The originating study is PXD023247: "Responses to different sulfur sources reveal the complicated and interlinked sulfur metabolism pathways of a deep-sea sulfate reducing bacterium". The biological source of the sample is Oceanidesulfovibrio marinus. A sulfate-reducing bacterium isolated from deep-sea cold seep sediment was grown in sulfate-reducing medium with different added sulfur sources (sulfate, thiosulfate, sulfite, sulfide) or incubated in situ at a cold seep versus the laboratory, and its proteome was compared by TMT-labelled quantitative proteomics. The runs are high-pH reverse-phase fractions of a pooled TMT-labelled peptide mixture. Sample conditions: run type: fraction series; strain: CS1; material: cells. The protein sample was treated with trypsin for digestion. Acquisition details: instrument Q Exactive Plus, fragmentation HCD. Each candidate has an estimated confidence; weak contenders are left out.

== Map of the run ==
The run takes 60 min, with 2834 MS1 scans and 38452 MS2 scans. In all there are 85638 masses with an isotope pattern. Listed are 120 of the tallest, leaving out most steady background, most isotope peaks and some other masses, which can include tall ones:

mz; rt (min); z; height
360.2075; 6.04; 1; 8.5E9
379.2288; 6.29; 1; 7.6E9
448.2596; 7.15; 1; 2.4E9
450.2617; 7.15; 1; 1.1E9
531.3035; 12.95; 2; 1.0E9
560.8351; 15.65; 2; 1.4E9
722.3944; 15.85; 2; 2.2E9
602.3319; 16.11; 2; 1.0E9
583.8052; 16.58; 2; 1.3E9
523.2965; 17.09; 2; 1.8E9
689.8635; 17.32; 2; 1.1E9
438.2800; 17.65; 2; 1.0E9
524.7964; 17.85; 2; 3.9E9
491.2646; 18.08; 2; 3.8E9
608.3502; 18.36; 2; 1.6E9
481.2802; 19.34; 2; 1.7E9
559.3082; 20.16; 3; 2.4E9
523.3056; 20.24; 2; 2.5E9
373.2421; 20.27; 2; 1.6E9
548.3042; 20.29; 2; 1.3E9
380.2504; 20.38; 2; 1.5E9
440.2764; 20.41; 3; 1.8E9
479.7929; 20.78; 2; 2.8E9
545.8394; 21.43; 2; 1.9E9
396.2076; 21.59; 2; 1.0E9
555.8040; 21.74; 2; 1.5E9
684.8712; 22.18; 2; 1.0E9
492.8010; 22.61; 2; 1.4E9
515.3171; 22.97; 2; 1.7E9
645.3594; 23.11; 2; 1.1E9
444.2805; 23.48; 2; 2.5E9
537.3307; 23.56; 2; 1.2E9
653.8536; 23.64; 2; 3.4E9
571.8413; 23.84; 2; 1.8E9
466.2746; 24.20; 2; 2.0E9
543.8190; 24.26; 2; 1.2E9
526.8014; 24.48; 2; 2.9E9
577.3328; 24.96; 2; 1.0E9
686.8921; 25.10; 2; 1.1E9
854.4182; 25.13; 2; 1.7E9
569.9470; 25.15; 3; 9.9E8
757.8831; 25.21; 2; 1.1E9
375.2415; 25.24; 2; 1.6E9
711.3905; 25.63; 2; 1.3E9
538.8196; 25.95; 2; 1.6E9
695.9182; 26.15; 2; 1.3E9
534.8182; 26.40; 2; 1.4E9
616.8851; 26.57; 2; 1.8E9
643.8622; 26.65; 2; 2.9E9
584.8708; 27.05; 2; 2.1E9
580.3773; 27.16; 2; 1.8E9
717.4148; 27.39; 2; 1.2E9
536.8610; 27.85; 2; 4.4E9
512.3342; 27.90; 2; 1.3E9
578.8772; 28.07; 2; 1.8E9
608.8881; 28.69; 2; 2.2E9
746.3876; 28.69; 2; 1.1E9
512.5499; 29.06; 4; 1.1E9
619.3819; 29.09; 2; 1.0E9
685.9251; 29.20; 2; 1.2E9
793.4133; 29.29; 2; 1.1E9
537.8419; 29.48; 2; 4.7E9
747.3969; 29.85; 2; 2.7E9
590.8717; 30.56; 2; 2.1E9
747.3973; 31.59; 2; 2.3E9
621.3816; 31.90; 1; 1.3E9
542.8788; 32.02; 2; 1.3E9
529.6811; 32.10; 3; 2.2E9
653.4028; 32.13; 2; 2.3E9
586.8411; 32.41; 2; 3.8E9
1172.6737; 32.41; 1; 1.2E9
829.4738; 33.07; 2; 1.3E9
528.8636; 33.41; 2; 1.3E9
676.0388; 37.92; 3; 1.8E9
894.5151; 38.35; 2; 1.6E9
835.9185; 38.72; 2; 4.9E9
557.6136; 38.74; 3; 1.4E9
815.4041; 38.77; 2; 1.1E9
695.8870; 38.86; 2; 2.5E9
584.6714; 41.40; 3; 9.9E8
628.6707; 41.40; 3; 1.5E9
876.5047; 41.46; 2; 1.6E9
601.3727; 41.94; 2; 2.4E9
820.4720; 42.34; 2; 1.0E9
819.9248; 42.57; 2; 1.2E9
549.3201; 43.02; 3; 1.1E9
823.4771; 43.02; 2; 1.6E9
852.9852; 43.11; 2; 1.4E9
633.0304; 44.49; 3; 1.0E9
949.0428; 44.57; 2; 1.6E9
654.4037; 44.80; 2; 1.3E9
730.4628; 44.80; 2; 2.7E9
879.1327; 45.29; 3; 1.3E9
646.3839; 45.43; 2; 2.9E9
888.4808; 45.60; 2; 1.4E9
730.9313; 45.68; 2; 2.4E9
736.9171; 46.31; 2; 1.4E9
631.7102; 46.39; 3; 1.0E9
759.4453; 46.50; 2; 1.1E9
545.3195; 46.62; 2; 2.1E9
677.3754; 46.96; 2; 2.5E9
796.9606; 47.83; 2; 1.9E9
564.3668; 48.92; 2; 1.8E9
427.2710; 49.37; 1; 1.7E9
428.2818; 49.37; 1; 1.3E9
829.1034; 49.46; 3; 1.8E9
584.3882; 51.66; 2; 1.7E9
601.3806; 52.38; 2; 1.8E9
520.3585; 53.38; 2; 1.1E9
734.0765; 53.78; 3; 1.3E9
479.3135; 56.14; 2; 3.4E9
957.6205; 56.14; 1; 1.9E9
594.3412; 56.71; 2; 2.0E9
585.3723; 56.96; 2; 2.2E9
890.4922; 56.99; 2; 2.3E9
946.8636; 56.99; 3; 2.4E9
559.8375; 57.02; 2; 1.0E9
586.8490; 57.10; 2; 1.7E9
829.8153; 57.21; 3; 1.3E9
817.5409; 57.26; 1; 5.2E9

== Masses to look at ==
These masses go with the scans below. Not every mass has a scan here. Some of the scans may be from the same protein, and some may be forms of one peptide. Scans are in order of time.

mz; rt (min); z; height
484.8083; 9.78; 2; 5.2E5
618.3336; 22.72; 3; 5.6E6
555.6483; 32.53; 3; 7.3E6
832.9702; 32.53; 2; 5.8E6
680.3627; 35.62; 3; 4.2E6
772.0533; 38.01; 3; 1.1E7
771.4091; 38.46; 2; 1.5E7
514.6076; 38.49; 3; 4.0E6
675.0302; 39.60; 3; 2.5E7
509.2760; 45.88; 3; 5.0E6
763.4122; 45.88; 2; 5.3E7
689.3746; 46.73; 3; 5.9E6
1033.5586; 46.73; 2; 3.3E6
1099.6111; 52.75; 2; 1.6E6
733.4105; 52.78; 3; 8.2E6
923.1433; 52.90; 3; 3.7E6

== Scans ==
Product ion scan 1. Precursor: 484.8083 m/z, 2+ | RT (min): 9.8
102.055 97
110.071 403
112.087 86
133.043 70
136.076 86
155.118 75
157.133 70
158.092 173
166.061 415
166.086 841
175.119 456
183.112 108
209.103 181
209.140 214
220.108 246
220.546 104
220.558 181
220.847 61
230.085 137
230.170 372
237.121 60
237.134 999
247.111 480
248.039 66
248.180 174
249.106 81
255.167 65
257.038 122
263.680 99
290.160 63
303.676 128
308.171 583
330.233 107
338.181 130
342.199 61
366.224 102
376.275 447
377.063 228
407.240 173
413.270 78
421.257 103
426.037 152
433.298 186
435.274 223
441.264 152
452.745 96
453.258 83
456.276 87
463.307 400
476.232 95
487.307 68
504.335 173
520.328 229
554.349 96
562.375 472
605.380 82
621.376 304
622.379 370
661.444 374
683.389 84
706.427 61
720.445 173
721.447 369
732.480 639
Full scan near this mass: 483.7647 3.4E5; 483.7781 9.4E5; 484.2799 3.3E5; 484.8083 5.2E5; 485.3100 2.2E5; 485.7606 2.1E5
Potential peptides:
1. VHAVVSK[TMT6plex] [99%]
From: Hydantoinase/oxoprolinase family protein (DQK91_07340, A0A6P1ZMB1)
Labelled peaks: 110.071 is Imm-H, 209.140 is a2+, 230.170 is intact tag, 237.134 is b2+, 290.160 is b3-H2O+, 308.171 is b3+, 376.275 is y1+, 407.240 is b4+, 435.274 is y6++, 463.307 is y2+, 562.375 is y3+, 661.444 is y4+, 732.480 is y5+

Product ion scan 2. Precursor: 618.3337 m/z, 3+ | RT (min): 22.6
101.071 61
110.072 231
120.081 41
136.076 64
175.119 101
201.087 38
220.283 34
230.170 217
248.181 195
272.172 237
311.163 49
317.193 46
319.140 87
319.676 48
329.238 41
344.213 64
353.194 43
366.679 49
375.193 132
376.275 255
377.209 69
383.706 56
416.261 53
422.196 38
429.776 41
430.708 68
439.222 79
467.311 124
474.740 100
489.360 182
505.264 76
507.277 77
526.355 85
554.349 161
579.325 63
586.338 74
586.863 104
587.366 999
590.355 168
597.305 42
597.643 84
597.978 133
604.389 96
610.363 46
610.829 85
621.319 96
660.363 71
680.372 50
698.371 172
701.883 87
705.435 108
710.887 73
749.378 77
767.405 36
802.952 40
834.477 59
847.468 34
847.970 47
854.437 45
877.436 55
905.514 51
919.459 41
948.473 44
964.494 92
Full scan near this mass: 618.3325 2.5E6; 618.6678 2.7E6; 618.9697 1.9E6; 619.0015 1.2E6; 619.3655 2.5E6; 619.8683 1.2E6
Potential peptides:
1. [TMT6plex]-NYNQQAAETDLK[TMT6plex] [99%]
From: Hydantoinase/oxoprolinase family protein (DQK91_07340, A0A6P1ZMB1)
Labelled peaks: 101.071 is Imm-Q, 136.076 is Imm-Y, 230.170 is intact tag, 344.213 is b1+, 376.275 is y1+, 489.360 is y2+, 507.277 is b2+, 587.366 is y3-NH3+, 604.389 is y3+, 621.319 is b3+, 705.435 is y4+, 749.378 is b4+, 834.477 is y5+, 877.436 is b5+, 905.514 is y6+, 948.473 is b6+

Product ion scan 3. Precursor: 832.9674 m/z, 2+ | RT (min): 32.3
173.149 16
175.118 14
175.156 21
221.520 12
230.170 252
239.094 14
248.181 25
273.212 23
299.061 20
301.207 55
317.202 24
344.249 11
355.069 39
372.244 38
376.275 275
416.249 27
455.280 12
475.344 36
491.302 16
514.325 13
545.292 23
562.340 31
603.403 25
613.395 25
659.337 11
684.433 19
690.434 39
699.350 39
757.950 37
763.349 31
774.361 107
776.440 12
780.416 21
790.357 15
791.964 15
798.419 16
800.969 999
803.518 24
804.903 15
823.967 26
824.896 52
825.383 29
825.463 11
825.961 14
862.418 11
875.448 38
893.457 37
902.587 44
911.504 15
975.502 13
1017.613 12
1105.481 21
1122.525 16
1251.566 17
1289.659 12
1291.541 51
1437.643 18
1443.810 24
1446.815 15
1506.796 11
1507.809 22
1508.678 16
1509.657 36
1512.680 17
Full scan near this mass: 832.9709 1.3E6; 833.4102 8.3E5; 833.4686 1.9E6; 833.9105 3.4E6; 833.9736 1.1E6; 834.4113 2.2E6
Potential peptides:
1. [TMT6plex]-AAM[Oxidation]EDVLSQVK[TMT6plex] [99%]
From: Hydantoinase/oxoprolinase family protein (DQK91_07340, A0A6P1ZMB1)
Labelled peaks: 230.170 is intact tag, 273.212 is a1+, 301.207 is b1+, 344.249 is a2+, 372.244 is b2+, 376.275 is y1+, 455.280 is b3-CH4SO+, 475.344 is y2+, 603.403 is y3+, 690.434 is y4+, 699.350 is b5-CH4SO+, 763.349 is b5+, 798.419 is b6-CH4SO+, 800.969 is precursor-CH4SO++, 803.518 is y5+, 823.967 is precursor-H2O++, 862.418 is b6+, 902.587 is y6+, 911.504 is b7-CH4SO+, 975.502 is b7+, 1017.613 is y7+, 1289.659 is b10+

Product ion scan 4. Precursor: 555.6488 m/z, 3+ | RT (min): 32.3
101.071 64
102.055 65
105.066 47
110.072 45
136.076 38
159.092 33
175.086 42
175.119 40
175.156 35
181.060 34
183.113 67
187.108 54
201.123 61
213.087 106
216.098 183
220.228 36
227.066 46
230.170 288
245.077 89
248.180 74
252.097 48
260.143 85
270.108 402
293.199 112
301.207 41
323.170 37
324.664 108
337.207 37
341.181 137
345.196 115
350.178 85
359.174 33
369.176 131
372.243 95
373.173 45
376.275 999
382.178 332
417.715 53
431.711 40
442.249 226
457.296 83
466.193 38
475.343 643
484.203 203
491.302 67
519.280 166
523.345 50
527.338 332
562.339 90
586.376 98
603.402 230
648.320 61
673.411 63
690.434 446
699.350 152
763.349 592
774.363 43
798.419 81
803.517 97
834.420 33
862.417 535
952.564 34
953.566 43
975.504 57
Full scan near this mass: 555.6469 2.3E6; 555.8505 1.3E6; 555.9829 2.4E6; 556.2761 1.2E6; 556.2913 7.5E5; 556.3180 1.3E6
The same neutral mass as scan 3, at another charge and at about the same time. The peaks in common include that scan's b5+, b6+, b7+, y1+, y2+, y3+, y4+ and y5+.
Potential peptides:
1. [TMT6plex]-AAM[Oxidation]EDVLSQVK[TMT6plex] [99%]
From: Hydantoinase/oxoprolinase family protein (DQK91_07340, A0A6P1ZMB1)
Labelled peaks: 101.071 is Imm-Q, 102.055 is Imm-E, 183.113 is LS-H2O internal, 201.123 is LS internal, 216.098 is SQ internal, 227.066 is ED-H2O internal, 230.170 is intact tag, 245.077 is ED internal, 301.207 is b1+, 337.207 is y4-NH3++, 372.243 is b2+, 376.275 is y1+, 475.343 is y2+, 519.280 is b3+, 586.376 is y3-NH3+, 603.402 is y3+, 648.320 is b4+, 673.411 is y4-NH3+, 690.434 is y4+, 699.350 is b5-CH4SO+, 763.349 is b5+, 798.419 is b6-CH4SO+, 803.517 is y5+, 834.420 is a6+, 862.417 is b6+, 975.504 is b7+

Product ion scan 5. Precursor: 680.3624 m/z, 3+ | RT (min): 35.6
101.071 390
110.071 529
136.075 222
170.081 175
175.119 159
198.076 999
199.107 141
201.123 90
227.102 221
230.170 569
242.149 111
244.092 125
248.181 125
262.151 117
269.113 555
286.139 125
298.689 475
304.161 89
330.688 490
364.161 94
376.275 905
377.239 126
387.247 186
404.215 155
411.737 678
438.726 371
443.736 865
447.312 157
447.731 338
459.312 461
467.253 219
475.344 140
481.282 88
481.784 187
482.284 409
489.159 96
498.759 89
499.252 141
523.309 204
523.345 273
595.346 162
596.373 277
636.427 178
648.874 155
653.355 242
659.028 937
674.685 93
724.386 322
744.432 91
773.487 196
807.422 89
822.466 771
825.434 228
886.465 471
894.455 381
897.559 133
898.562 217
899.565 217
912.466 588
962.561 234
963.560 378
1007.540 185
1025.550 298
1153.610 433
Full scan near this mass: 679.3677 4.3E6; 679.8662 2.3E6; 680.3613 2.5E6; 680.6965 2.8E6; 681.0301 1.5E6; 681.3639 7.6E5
Potential peptides:
1. [TMT6plex]-FFAETSLQPEHM[Oxidation]K[TMT6plex] [99%]
From: ABC transporter substrate-binding protein (E8L03_11720, A0ABX6NG55)
Labelled peaks: 101.071 is Imm-Q, 110.071 is Imm-H, 230.170 is intact tag, 298.689 is y3-CH4SO++, 330.688 is y3++, 364.161 is PEH internal, 376.275 is y1+, 377.239 is b1+, 411.737 is y5-CH4SO++, 443.736 is y5++, 459.312 is y2-CH4SO+, 498.759 is y6-H2O++, 499.252 is y6-NH3++, 523.309 is y2+, 595.346 is b3+, 596.373 is y3-CH4SO+, 659.028 is precursor-CH4SO+++, 674.685 is precursor-NH3+++, 724.386 is b4+, 807.422 is b5-H2O+, 822.466 is y5-CH4SO+, 825.434 is b5+, 886.465 is y5+, 894.455 is b6-H2O+, 912.466 is b6+, 1007.540 is b7-H2O+, 1025.550 is b7+, 1153.610 is b8+

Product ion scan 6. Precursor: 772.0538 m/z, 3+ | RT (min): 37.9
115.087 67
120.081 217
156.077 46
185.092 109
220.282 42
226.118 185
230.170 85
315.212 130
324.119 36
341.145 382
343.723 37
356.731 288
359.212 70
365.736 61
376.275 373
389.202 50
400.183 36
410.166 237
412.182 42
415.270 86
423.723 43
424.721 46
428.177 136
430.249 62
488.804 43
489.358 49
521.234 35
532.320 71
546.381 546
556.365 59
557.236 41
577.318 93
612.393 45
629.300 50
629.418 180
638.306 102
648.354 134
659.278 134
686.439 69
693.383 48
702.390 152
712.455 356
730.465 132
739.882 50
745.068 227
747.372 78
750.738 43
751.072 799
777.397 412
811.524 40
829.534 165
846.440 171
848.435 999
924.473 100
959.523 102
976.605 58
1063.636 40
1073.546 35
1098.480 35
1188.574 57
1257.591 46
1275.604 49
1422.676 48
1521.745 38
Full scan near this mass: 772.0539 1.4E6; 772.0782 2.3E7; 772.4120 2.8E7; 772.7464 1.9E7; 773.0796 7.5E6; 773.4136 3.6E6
Potential peptides:
1. [TMT6plex]-TEETGVLVSAGPGIDPENYH [65%]
2. something else [35%]
From: Hydantoinase/oxoprolinase family protein (DQK91_07340, A0A6P1ZMB1), if the peptide is right
Labelled peaks: 156.077 is y1+, 230.170 is intact tag, 521.234 is y9++, 659.278 is y5+, 747.372 is b5+, 846.440 is b6+, 959.523 is b7+, 1098.480 is y10+

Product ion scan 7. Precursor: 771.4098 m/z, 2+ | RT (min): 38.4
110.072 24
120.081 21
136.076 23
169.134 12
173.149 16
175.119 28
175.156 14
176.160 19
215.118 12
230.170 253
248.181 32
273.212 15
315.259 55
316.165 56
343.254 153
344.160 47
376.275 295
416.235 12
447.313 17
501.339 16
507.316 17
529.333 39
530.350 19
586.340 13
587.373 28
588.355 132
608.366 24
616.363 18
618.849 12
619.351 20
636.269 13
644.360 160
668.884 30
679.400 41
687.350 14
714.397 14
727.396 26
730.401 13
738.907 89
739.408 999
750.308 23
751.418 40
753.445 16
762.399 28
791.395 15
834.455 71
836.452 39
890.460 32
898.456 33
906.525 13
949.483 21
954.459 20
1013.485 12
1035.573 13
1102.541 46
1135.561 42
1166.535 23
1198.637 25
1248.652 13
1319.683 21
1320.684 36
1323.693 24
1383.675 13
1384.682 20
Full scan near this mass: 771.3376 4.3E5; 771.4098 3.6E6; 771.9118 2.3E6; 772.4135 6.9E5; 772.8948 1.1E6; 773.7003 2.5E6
Potential peptides:
1. [TMT6plex]-LWDM[Oxidation]YPDK[TMT6plex] [99%]
From: Hydantoinase/oxoprolinase family protein (DQK91_07340, A0A6P1ZMB1)
Labelled peaks: 136.076 is Imm-Y, 230.170 is intact tag, 315.259 is a1+, 343.254 is b1+, 376.275 is y1+, 501.339 is a2+, 529.333 is b2+, 588.355 is y3+, 616.363 is a3+, 644.360 is b3+, 727.396 is b4-CH4SO+, 739.408 is precursor-CH4SO++, 751.418 is y4+, 762.399 is precursor-H2O++, 791.395 is b4+, 834.455 is y5-CH4SO+, 890.460 is b5-CH4SO+, 898.456 is y5+, 949.483 is y6-CH4SO+, 954.459 is b5+, 1013.485 is y6+, 1102.541 is b7-CH4SO+, 1135.561 is y7-CH4SO+, 1166.535 is b7+

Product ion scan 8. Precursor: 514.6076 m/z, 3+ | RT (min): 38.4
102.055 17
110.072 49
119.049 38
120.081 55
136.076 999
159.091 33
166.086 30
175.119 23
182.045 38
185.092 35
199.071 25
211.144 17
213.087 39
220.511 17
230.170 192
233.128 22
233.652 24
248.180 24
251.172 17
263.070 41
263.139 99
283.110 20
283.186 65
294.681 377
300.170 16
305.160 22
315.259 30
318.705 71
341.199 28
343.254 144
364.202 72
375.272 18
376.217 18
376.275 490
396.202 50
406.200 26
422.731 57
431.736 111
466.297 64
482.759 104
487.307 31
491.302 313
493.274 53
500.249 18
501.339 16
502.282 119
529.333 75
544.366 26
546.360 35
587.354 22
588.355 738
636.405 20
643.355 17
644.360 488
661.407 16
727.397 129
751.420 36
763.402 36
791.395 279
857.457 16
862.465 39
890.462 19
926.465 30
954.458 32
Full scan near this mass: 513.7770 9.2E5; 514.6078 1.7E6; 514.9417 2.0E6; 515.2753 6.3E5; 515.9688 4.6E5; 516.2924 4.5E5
The same neutral mass as scan 7, at another charge and at about the same time. Recurring here: that scan's b1+, b2+, b3+, b4+, b5+, y1+, y3+ and y4+.
Potential peptides:
1. [TMT6plex]-LWDM[Oxidation]YPDK[TMT6plex] [99%]
From: Hydantoinase/oxoprolinase family protein (DQK91_07340, A0A6P1ZMB1)
Labelled peaks: 136.076 is Imm-Y, 159.091 is Imm-W, 185.092 is PD-CO internal, 213.087 is PD internal, 230.170 is intact tag, 263.070 is DM[Oxidation] internal, 294.681 is y3++, 315.259 is a1+, 343.254 is b1+, 376.275 is y1+, 491.302 is y2+, 493.274 is precursor-CH4SO+++, 501.339 is a2+, 529.333 is b2+, 588.355 is y3+, 644.360 is b3+, 727.397 is b4-CH4SO+, 751.420 is y4+, 763.402 is a4+, 791.395 is b4+, 890.462 is b5-CH4SO+, 926.465 is a5+, 954.458 is b5+

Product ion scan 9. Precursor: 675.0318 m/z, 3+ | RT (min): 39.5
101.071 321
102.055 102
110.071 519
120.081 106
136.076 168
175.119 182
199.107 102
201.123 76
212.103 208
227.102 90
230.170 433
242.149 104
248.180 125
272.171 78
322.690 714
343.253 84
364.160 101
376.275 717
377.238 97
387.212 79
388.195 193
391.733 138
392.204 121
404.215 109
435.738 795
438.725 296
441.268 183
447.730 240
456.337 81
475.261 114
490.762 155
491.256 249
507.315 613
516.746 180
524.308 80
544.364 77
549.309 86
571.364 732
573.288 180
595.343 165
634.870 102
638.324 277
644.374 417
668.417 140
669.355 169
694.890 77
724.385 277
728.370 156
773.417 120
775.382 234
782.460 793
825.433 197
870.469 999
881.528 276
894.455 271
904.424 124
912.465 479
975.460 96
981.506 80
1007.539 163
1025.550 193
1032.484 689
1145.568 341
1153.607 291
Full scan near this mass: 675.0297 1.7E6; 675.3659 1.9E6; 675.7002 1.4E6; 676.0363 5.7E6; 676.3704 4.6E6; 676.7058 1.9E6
Relative to scan 5, this peptide measures about 15.99 Da lighter. The peaks in common include scan 5's b1+, b3+, b4+, b5+, b6+, b7+, b8+ and y1+. Moved by the same mass, divided by the ion's charge: that scan's y2+ to 507.315, y3++ to 322.690, y5+ to 870.469, y5++ to 435.738.
Potential peptides:
1. [TMT6plex]-FFAETSLQPEHMK[TMT6plex] [99%]
From: ABC transporter substrate-binding protein (E8L03_11720, A0ABX6NG55)
Labelled peaks: 101.071 is Imm-Q, 102.055 is Imm-E, 110.071 is Imm-H, 120.081 is Imm-F, 199.107 is PE-CO internal, 201.123 is SL internal, 227.102 is PE internal, 230.170 is intact tag, 242.149 is LQ internal, 322.690 is y3++, 364.160 is PEH internal, 376.275 is y1+, 377.238 is b1+, 387.212 is y4++, 435.738 is y5++, 490.762 is y6-H2O++, 491.256 is y6-NH3++, 507.315 is y2+, 524.308 is b2+, 595.343 is b3+, 644.374 is y3+, 669.355 is precursor-NH3+++, 724.385 is b4+, 773.417 is y4+, 825.433 is b5+, 870.469 is y5+, 894.455 is b6-H2O+, 912.465 is b6+, 981.506 is y6-NH3+, 1007.539 is b7-H2O+, 1025.550 is b7+, 1153.607 is b8+

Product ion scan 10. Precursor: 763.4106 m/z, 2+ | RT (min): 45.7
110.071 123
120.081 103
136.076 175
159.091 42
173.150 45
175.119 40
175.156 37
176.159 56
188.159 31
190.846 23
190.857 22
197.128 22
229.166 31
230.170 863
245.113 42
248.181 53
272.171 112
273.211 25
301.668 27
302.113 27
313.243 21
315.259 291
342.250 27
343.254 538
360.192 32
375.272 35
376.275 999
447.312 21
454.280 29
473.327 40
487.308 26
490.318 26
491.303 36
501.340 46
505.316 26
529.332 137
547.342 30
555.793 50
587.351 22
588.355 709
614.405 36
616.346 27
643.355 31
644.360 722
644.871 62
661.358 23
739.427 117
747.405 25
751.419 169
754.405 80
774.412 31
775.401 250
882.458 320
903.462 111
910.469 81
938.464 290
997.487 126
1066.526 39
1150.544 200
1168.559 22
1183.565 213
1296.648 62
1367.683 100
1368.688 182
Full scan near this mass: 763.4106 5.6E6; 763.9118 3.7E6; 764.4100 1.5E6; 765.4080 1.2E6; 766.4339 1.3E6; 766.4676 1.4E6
Relative to scan 8, the neutral mass is about 15.99 Da lighter. Recurring here: that scan's b1+, b2+, b3+, y1+, y2+, y3+ and y4+. Shifted by that mass: scan 8's b4+ to 775.401, b5+ to 938.464.
Potential peptides:
1. [TMT6plex]-LWDMYPDK[TMT6plex] [99%]
From: Hydantoinase/oxoprolinase family protein (DQK91_07340, A0A6P1ZMB1)
Labelled peaks: 136.076 is Imm-Y, 159.091 is Imm-W, 230.170 is intact tag, 302.113 is WD internal, 315.259 is a1+, 343.254 is b1+, 376.275 is y1+, 491.303 is y2+, 501.340 is a2+, 529.332 is b2+, 588.355 is y3+, 644.360 is b3+, 747.405 is a4+, 751.419 is y4+, 754.405 is precursor-H2O++, 775.401 is b4+, 882.458 is y5+, 910.469 is a5+, 938.464 is b5+, 997.487 is y6+, 1150.544 is b7+, 1183.565 is y7+

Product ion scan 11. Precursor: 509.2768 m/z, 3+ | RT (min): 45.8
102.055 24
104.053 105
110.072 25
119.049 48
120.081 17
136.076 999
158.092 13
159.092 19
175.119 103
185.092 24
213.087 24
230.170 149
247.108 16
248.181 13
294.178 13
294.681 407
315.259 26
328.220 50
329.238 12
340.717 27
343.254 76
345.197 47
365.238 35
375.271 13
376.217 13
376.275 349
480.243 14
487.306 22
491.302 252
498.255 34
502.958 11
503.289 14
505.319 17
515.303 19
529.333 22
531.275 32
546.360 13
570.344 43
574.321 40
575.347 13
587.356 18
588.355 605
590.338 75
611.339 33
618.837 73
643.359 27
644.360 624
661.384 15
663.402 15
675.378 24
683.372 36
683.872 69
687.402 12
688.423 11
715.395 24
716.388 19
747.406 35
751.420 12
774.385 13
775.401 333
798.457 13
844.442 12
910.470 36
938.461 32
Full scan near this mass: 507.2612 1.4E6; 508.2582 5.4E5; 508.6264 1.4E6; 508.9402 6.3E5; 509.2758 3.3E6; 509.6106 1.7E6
Same neutral mass as scan 10, at another charge and at about the same time. Shared peaks include that scan's b2+, b3+, b4+, b5+, y1+, y2+, y3+ and y4+.
Potential peptides:
1. [TMT6plex]-LWDMYPDK[TMT6plex] [99%]
From: Hydantoinase/oxoprolinase family protein (DQK91_07340, A0A6P1ZMB1)
Labelled peaks: 104.053 is Imm-M, 136.076 is Imm-Y, 159.092 is Imm-W, 185.092 is PD-CO internal, 213.087 is PD internal, 230.170 is intact tag, 294.681 is y3++, 315.259 is a1+, 343.254 is b1+, 376.275 is y1+, 491.302 is y2+, 529.333 is b2+, 570.344 is y3-H2O+, 588.355 is y3+, 644.360 is b3+, 747.406 is a4+, 751.420 is y4+, 775.401 is b4+, 910.470 is a5+, 938.461 is b5+

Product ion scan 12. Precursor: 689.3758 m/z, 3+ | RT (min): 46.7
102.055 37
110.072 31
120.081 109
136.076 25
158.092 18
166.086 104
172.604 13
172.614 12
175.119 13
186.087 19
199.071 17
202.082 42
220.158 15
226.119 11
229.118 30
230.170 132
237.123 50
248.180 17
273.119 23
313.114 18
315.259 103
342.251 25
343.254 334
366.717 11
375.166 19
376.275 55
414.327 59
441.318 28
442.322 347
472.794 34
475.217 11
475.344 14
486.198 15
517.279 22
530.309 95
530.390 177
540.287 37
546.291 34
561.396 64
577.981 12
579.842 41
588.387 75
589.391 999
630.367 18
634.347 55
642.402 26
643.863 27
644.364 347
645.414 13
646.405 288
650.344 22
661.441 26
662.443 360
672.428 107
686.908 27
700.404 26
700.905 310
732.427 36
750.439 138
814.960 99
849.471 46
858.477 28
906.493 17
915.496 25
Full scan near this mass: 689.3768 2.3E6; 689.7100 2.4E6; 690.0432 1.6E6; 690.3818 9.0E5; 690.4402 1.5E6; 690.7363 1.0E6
Potential peptides:
1. [TMT6plex]-ELK[TMT6plex]DDVEIVESNAF [98%]
From: Hydantoinase/oxoprolinase family protein (DQK91_07340, A0A6P1ZMB1)
Labelled peaks: 102.055 is Imm-E, 120.081 is Imm-F, 166.086 is y1+, 230.170 is intact tag, 237.123 is y2+, 273.119 is SNA internal, 472.794 is b4++, 530.309 is b5++, 579.842 is b6++, 644.364 is b7++, 700.905 is b8++, 750.439 is b9++, 814.960 is b10++, 849.471 is b11-H2O++, 858.477 is b11++, 906.493 is b12-H2O++, 915.496 is b12++

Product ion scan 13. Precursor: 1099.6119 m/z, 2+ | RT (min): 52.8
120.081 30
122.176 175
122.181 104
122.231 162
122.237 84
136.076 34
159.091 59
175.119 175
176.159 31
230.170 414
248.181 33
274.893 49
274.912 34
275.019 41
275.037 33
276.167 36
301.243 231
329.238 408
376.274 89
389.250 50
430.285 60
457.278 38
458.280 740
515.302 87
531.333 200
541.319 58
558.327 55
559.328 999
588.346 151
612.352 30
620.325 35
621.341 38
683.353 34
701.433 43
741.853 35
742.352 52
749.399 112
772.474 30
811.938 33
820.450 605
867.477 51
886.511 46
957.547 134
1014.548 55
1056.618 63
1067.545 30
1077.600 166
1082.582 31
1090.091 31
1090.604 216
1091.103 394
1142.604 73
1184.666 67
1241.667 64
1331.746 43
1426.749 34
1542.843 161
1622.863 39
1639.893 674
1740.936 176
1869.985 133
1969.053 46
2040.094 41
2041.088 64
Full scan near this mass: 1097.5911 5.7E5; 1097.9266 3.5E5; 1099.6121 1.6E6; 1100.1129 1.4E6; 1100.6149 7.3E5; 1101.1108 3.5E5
Potential peptides:
1. [TMT6plex]-VETPPNFQVANAIGAALTR [99%]
From: Hydantoinase/oxoprolinase family protein (DQK91_07340, A0A6P1ZMB1)
Labelled peaks: 120.081 is Imm-F, 175.119 is y1+, 230.170 is intact tag, 276.167 is y2+, 301.243 is a1+, 329.238 is b1+, 389.250 is y3+, 430.285 is a2+, 458.280 is b2+, 541.319 is b3-H2O+, 559.328 is b3+, 588.346 is y6+, 683.353 is PPNFQV internal, 701.433 is y7+, 772.474 is y8+, 811.938 is y16-NH3++, 820.450 is y16++, 867.477 is b6+, 886.511 is y9+, 957.547 is y10+, 1014.548 is b7+, 1056.618 is y11+, 1090.604 is precursor-H2O++, 1091.103 is precursor-NH3++, 1142.604 is b8+, 1184.666 is y12+, 1241.667 is b9+, 1331.746 is y13+, 1426.749 is b11+, 1542.843 is y15+, 1622.863 is y16-NH3+, 1639.893 is y16+, 1740.936 is y17+, 1869.985 is y18+

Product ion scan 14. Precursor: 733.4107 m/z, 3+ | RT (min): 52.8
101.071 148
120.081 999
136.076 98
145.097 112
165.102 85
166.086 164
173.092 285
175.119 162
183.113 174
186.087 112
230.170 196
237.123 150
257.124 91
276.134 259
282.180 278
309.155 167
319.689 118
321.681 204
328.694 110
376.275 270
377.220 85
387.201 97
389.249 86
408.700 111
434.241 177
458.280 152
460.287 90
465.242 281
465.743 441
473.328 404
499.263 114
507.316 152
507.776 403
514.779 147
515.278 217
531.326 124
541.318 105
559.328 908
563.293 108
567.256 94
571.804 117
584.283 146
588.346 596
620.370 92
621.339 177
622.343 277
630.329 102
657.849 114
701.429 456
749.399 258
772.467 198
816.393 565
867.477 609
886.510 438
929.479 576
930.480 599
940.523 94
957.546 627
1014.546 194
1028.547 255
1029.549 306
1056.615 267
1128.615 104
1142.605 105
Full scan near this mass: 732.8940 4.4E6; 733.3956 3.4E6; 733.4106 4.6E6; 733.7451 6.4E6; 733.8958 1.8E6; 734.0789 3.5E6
The same neutral mass as scan 13, at another charge and at about the same time. The peaks in common include that scan's y1+, y3+, y6+, y7+, y8+, y9+, y10+ and y11+.
Potential peptides:
1. [TMT6plex]-VETPPNFQVANAIGAALTR [99%]
From: Hydantoinase/oxoprolinase family protein (DQK91_07340, A0A6P1ZMB1)
Labelled peaks: 101.071 is Imm-Q, 120.081 is Imm-F, 175.119 is y1+, 186.087 is AN internal, 230.170 is intact tag, 257.124 is ANA internal, 276.134 is FQ internal, 309.155 is PPN internal, 389.249 is y3+, 458.280 is b2+, 460.287 is y4+, 531.326 is y5+, 541.318 is b3-H2O+, 559.328 is b3+, 584.283 is PPNFQ internal, 588.346 is y6+, 701.429 is y7+, 772.467 is y8+, 867.477 is b6+, 886.510 is y9+, 940.523 is y10-NH3+, 957.546 is y10+, 1014.546 is b7+, 1056.615 is y11+, 1142.605 is b8+

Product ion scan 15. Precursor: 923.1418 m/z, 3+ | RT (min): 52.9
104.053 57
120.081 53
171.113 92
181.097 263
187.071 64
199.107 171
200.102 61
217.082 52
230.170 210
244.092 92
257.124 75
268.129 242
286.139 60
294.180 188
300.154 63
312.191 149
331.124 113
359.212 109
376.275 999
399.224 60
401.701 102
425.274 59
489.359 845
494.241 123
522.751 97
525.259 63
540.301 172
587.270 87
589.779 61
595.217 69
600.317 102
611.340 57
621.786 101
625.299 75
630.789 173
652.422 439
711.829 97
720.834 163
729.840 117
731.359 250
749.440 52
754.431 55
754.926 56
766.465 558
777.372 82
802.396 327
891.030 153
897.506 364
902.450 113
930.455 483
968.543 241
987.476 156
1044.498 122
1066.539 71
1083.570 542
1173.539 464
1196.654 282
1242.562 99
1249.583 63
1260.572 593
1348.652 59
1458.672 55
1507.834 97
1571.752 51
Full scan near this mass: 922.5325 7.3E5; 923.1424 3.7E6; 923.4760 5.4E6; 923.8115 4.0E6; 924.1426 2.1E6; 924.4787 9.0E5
Potential peptides:
1. [TMT6plex]-EGPSMAQGGESPTLIDAMNYLK[TMT6plex] [99%]
From: Hydantoinase/oxoprolinase family protein (DQK91_07340, A0A6P1ZMB1)
Labelled peaks: 104.053 is Imm-M, 171.113 is PT-CO internal, 181.097 is PT-H2O internal, 187.071 is GE internal, 199.107 is PT internal, 200.102 is AQ internal, 217.082 is ES internal, 230.170 is intact tag, 244.092 is GGE internal, 257.124 is AQG internal, 268.129 is SPT-H2O internal, 286.139 is SPT internal, 294.180 is PTL-H2O internal, 300.154 is IDA internal, 312.191 is PTL internal, 331.124 is GGES internal, 359.212 is b1+, 376.275 is y1+, 399.224 is SPTL internal, 425.274 is PTLI internal, 489.359 is y2+, 540.301 is PTLID internal, 600.317 is b4+, 611.340 is PTLIDA internal, 652.422 is y3+, 731.359 is b5+, 749.440 is y4-NH3+, 766.465 is y4+, 802.396 is b6+, 897.506 is y5+, 930.455 is b7+, 968.543 is y6+, 987.476 is b8+, 1044.498 is b9+, 1066.539 is y7-NH3+, 1083.570 is y7+, 1173.539 is b10+, 1196.654 is y8+, 1242.562 is b11-H2O+, 1260.572 is b11+, 1458.672 is b13+, 1507.834 is y11+, 1571.752 is b14+

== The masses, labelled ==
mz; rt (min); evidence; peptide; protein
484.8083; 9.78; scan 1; VHAVVSK[TMT6plex]; Hydantoinase/oxoprolinase family protein (A0A6P1ZMB1)
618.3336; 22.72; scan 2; [TMT6plex]-NYNQQAAETDLK[TMT6plex]; Hydantoinase/oxoprolinase family protein (A0A6P1ZMB1)
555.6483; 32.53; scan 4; [TMT6plex]-AAM[Oxidation]EDVLSQVK[TMT6plex]; Hydantoinase/oxoprolinase family protein (A0A6P1ZMB1)
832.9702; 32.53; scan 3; [TMT6plex]-AAM[Oxidation]EDVLSQVK[TMT6plex]; Hydantoinase/oxoprolinase family protein (A0A6P1ZMB1)
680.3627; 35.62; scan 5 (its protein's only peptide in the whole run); [TMT6plex]-FFAETSLQPEHM[Oxidation]K[TMT6plex]; ABC transporter substrate-binding protein (A0ABX6NG55) (rests on one peptide)
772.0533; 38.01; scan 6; [TMT6plex]-TEETGVLVSAGPGIDPENYH (uncertain); Hydantoinase/oxoprolinase family protein (A0A6P1ZMB1), if the peptide is right
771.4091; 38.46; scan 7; [TMT6plex]-LWDM[Oxidation]YPDK[TMT6plex]; Hydantoinase/oxoprolinase family protein (A0A6P1ZMB1)
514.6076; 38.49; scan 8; [TMT6plex]-LWDM[Oxidation]YPDK[TMT6plex]; Hydantoinase/oxoprolinase family protein (A0A6P1ZMB1)
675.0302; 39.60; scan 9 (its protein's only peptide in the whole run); [TMT6plex]-FFAETSLQPEHMK[TMT6plex]; ABC transporter substrate-binding protein (A0ABX6NG55) (rests on one peptide)
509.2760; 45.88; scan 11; [TMT6plex]-LWDMYPDK[TMT6plex]; Hydantoinase/oxoprolinase family protein (A0A6P1ZMB1)
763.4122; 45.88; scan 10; [TMT6plex]-LWDMYPDK[TMT6plex]; Hydantoinase/oxoprolinase family protein (A0A6P1ZMB1)
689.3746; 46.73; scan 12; [TMT6plex]-ELK[TMT6plex]DDVEIVESNAF; Hydantoinase/oxoprolinase family protein (A0A6P1ZMB1)
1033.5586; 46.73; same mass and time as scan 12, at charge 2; [TMT6plex]-ELK[TMT6plex]DDVEIVESNAF; Hydantoinase/oxoprolinase family protein (A0A6P1ZMB1)
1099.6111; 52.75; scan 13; [TMT6plex]-VETPPNFQVANAIGAALTR; Hydantoinase/oxoprolinase family protein (A0A6P1ZMB1)
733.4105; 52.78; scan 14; [TMT6plex]-VETPPNFQVANAIGAALTR; Hydantoinase/oxoprolinase family protein (A0A6P1ZMB1)
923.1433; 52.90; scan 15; [TMT6plex]-EGPSMAQGGESPTLIDAMNYLK[TMT6plex]; Hydantoinase/oxoprolinase family protein (A0A6P1ZMB1)

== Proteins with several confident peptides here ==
- Scans 1, 2, 3, 4, 7, 8, 10, 11, 12, 13, 14 and 15: 7 peptides of Hydantoinase/oxoprolinase family protein (DQK91_07340, A0A6P1ZMB1). These scans cover residues 41-51, 134-140, 323-344, 364-371, 439-457, 487-498 and 515-528 of its 553 residues. Scan 6 may belong here too.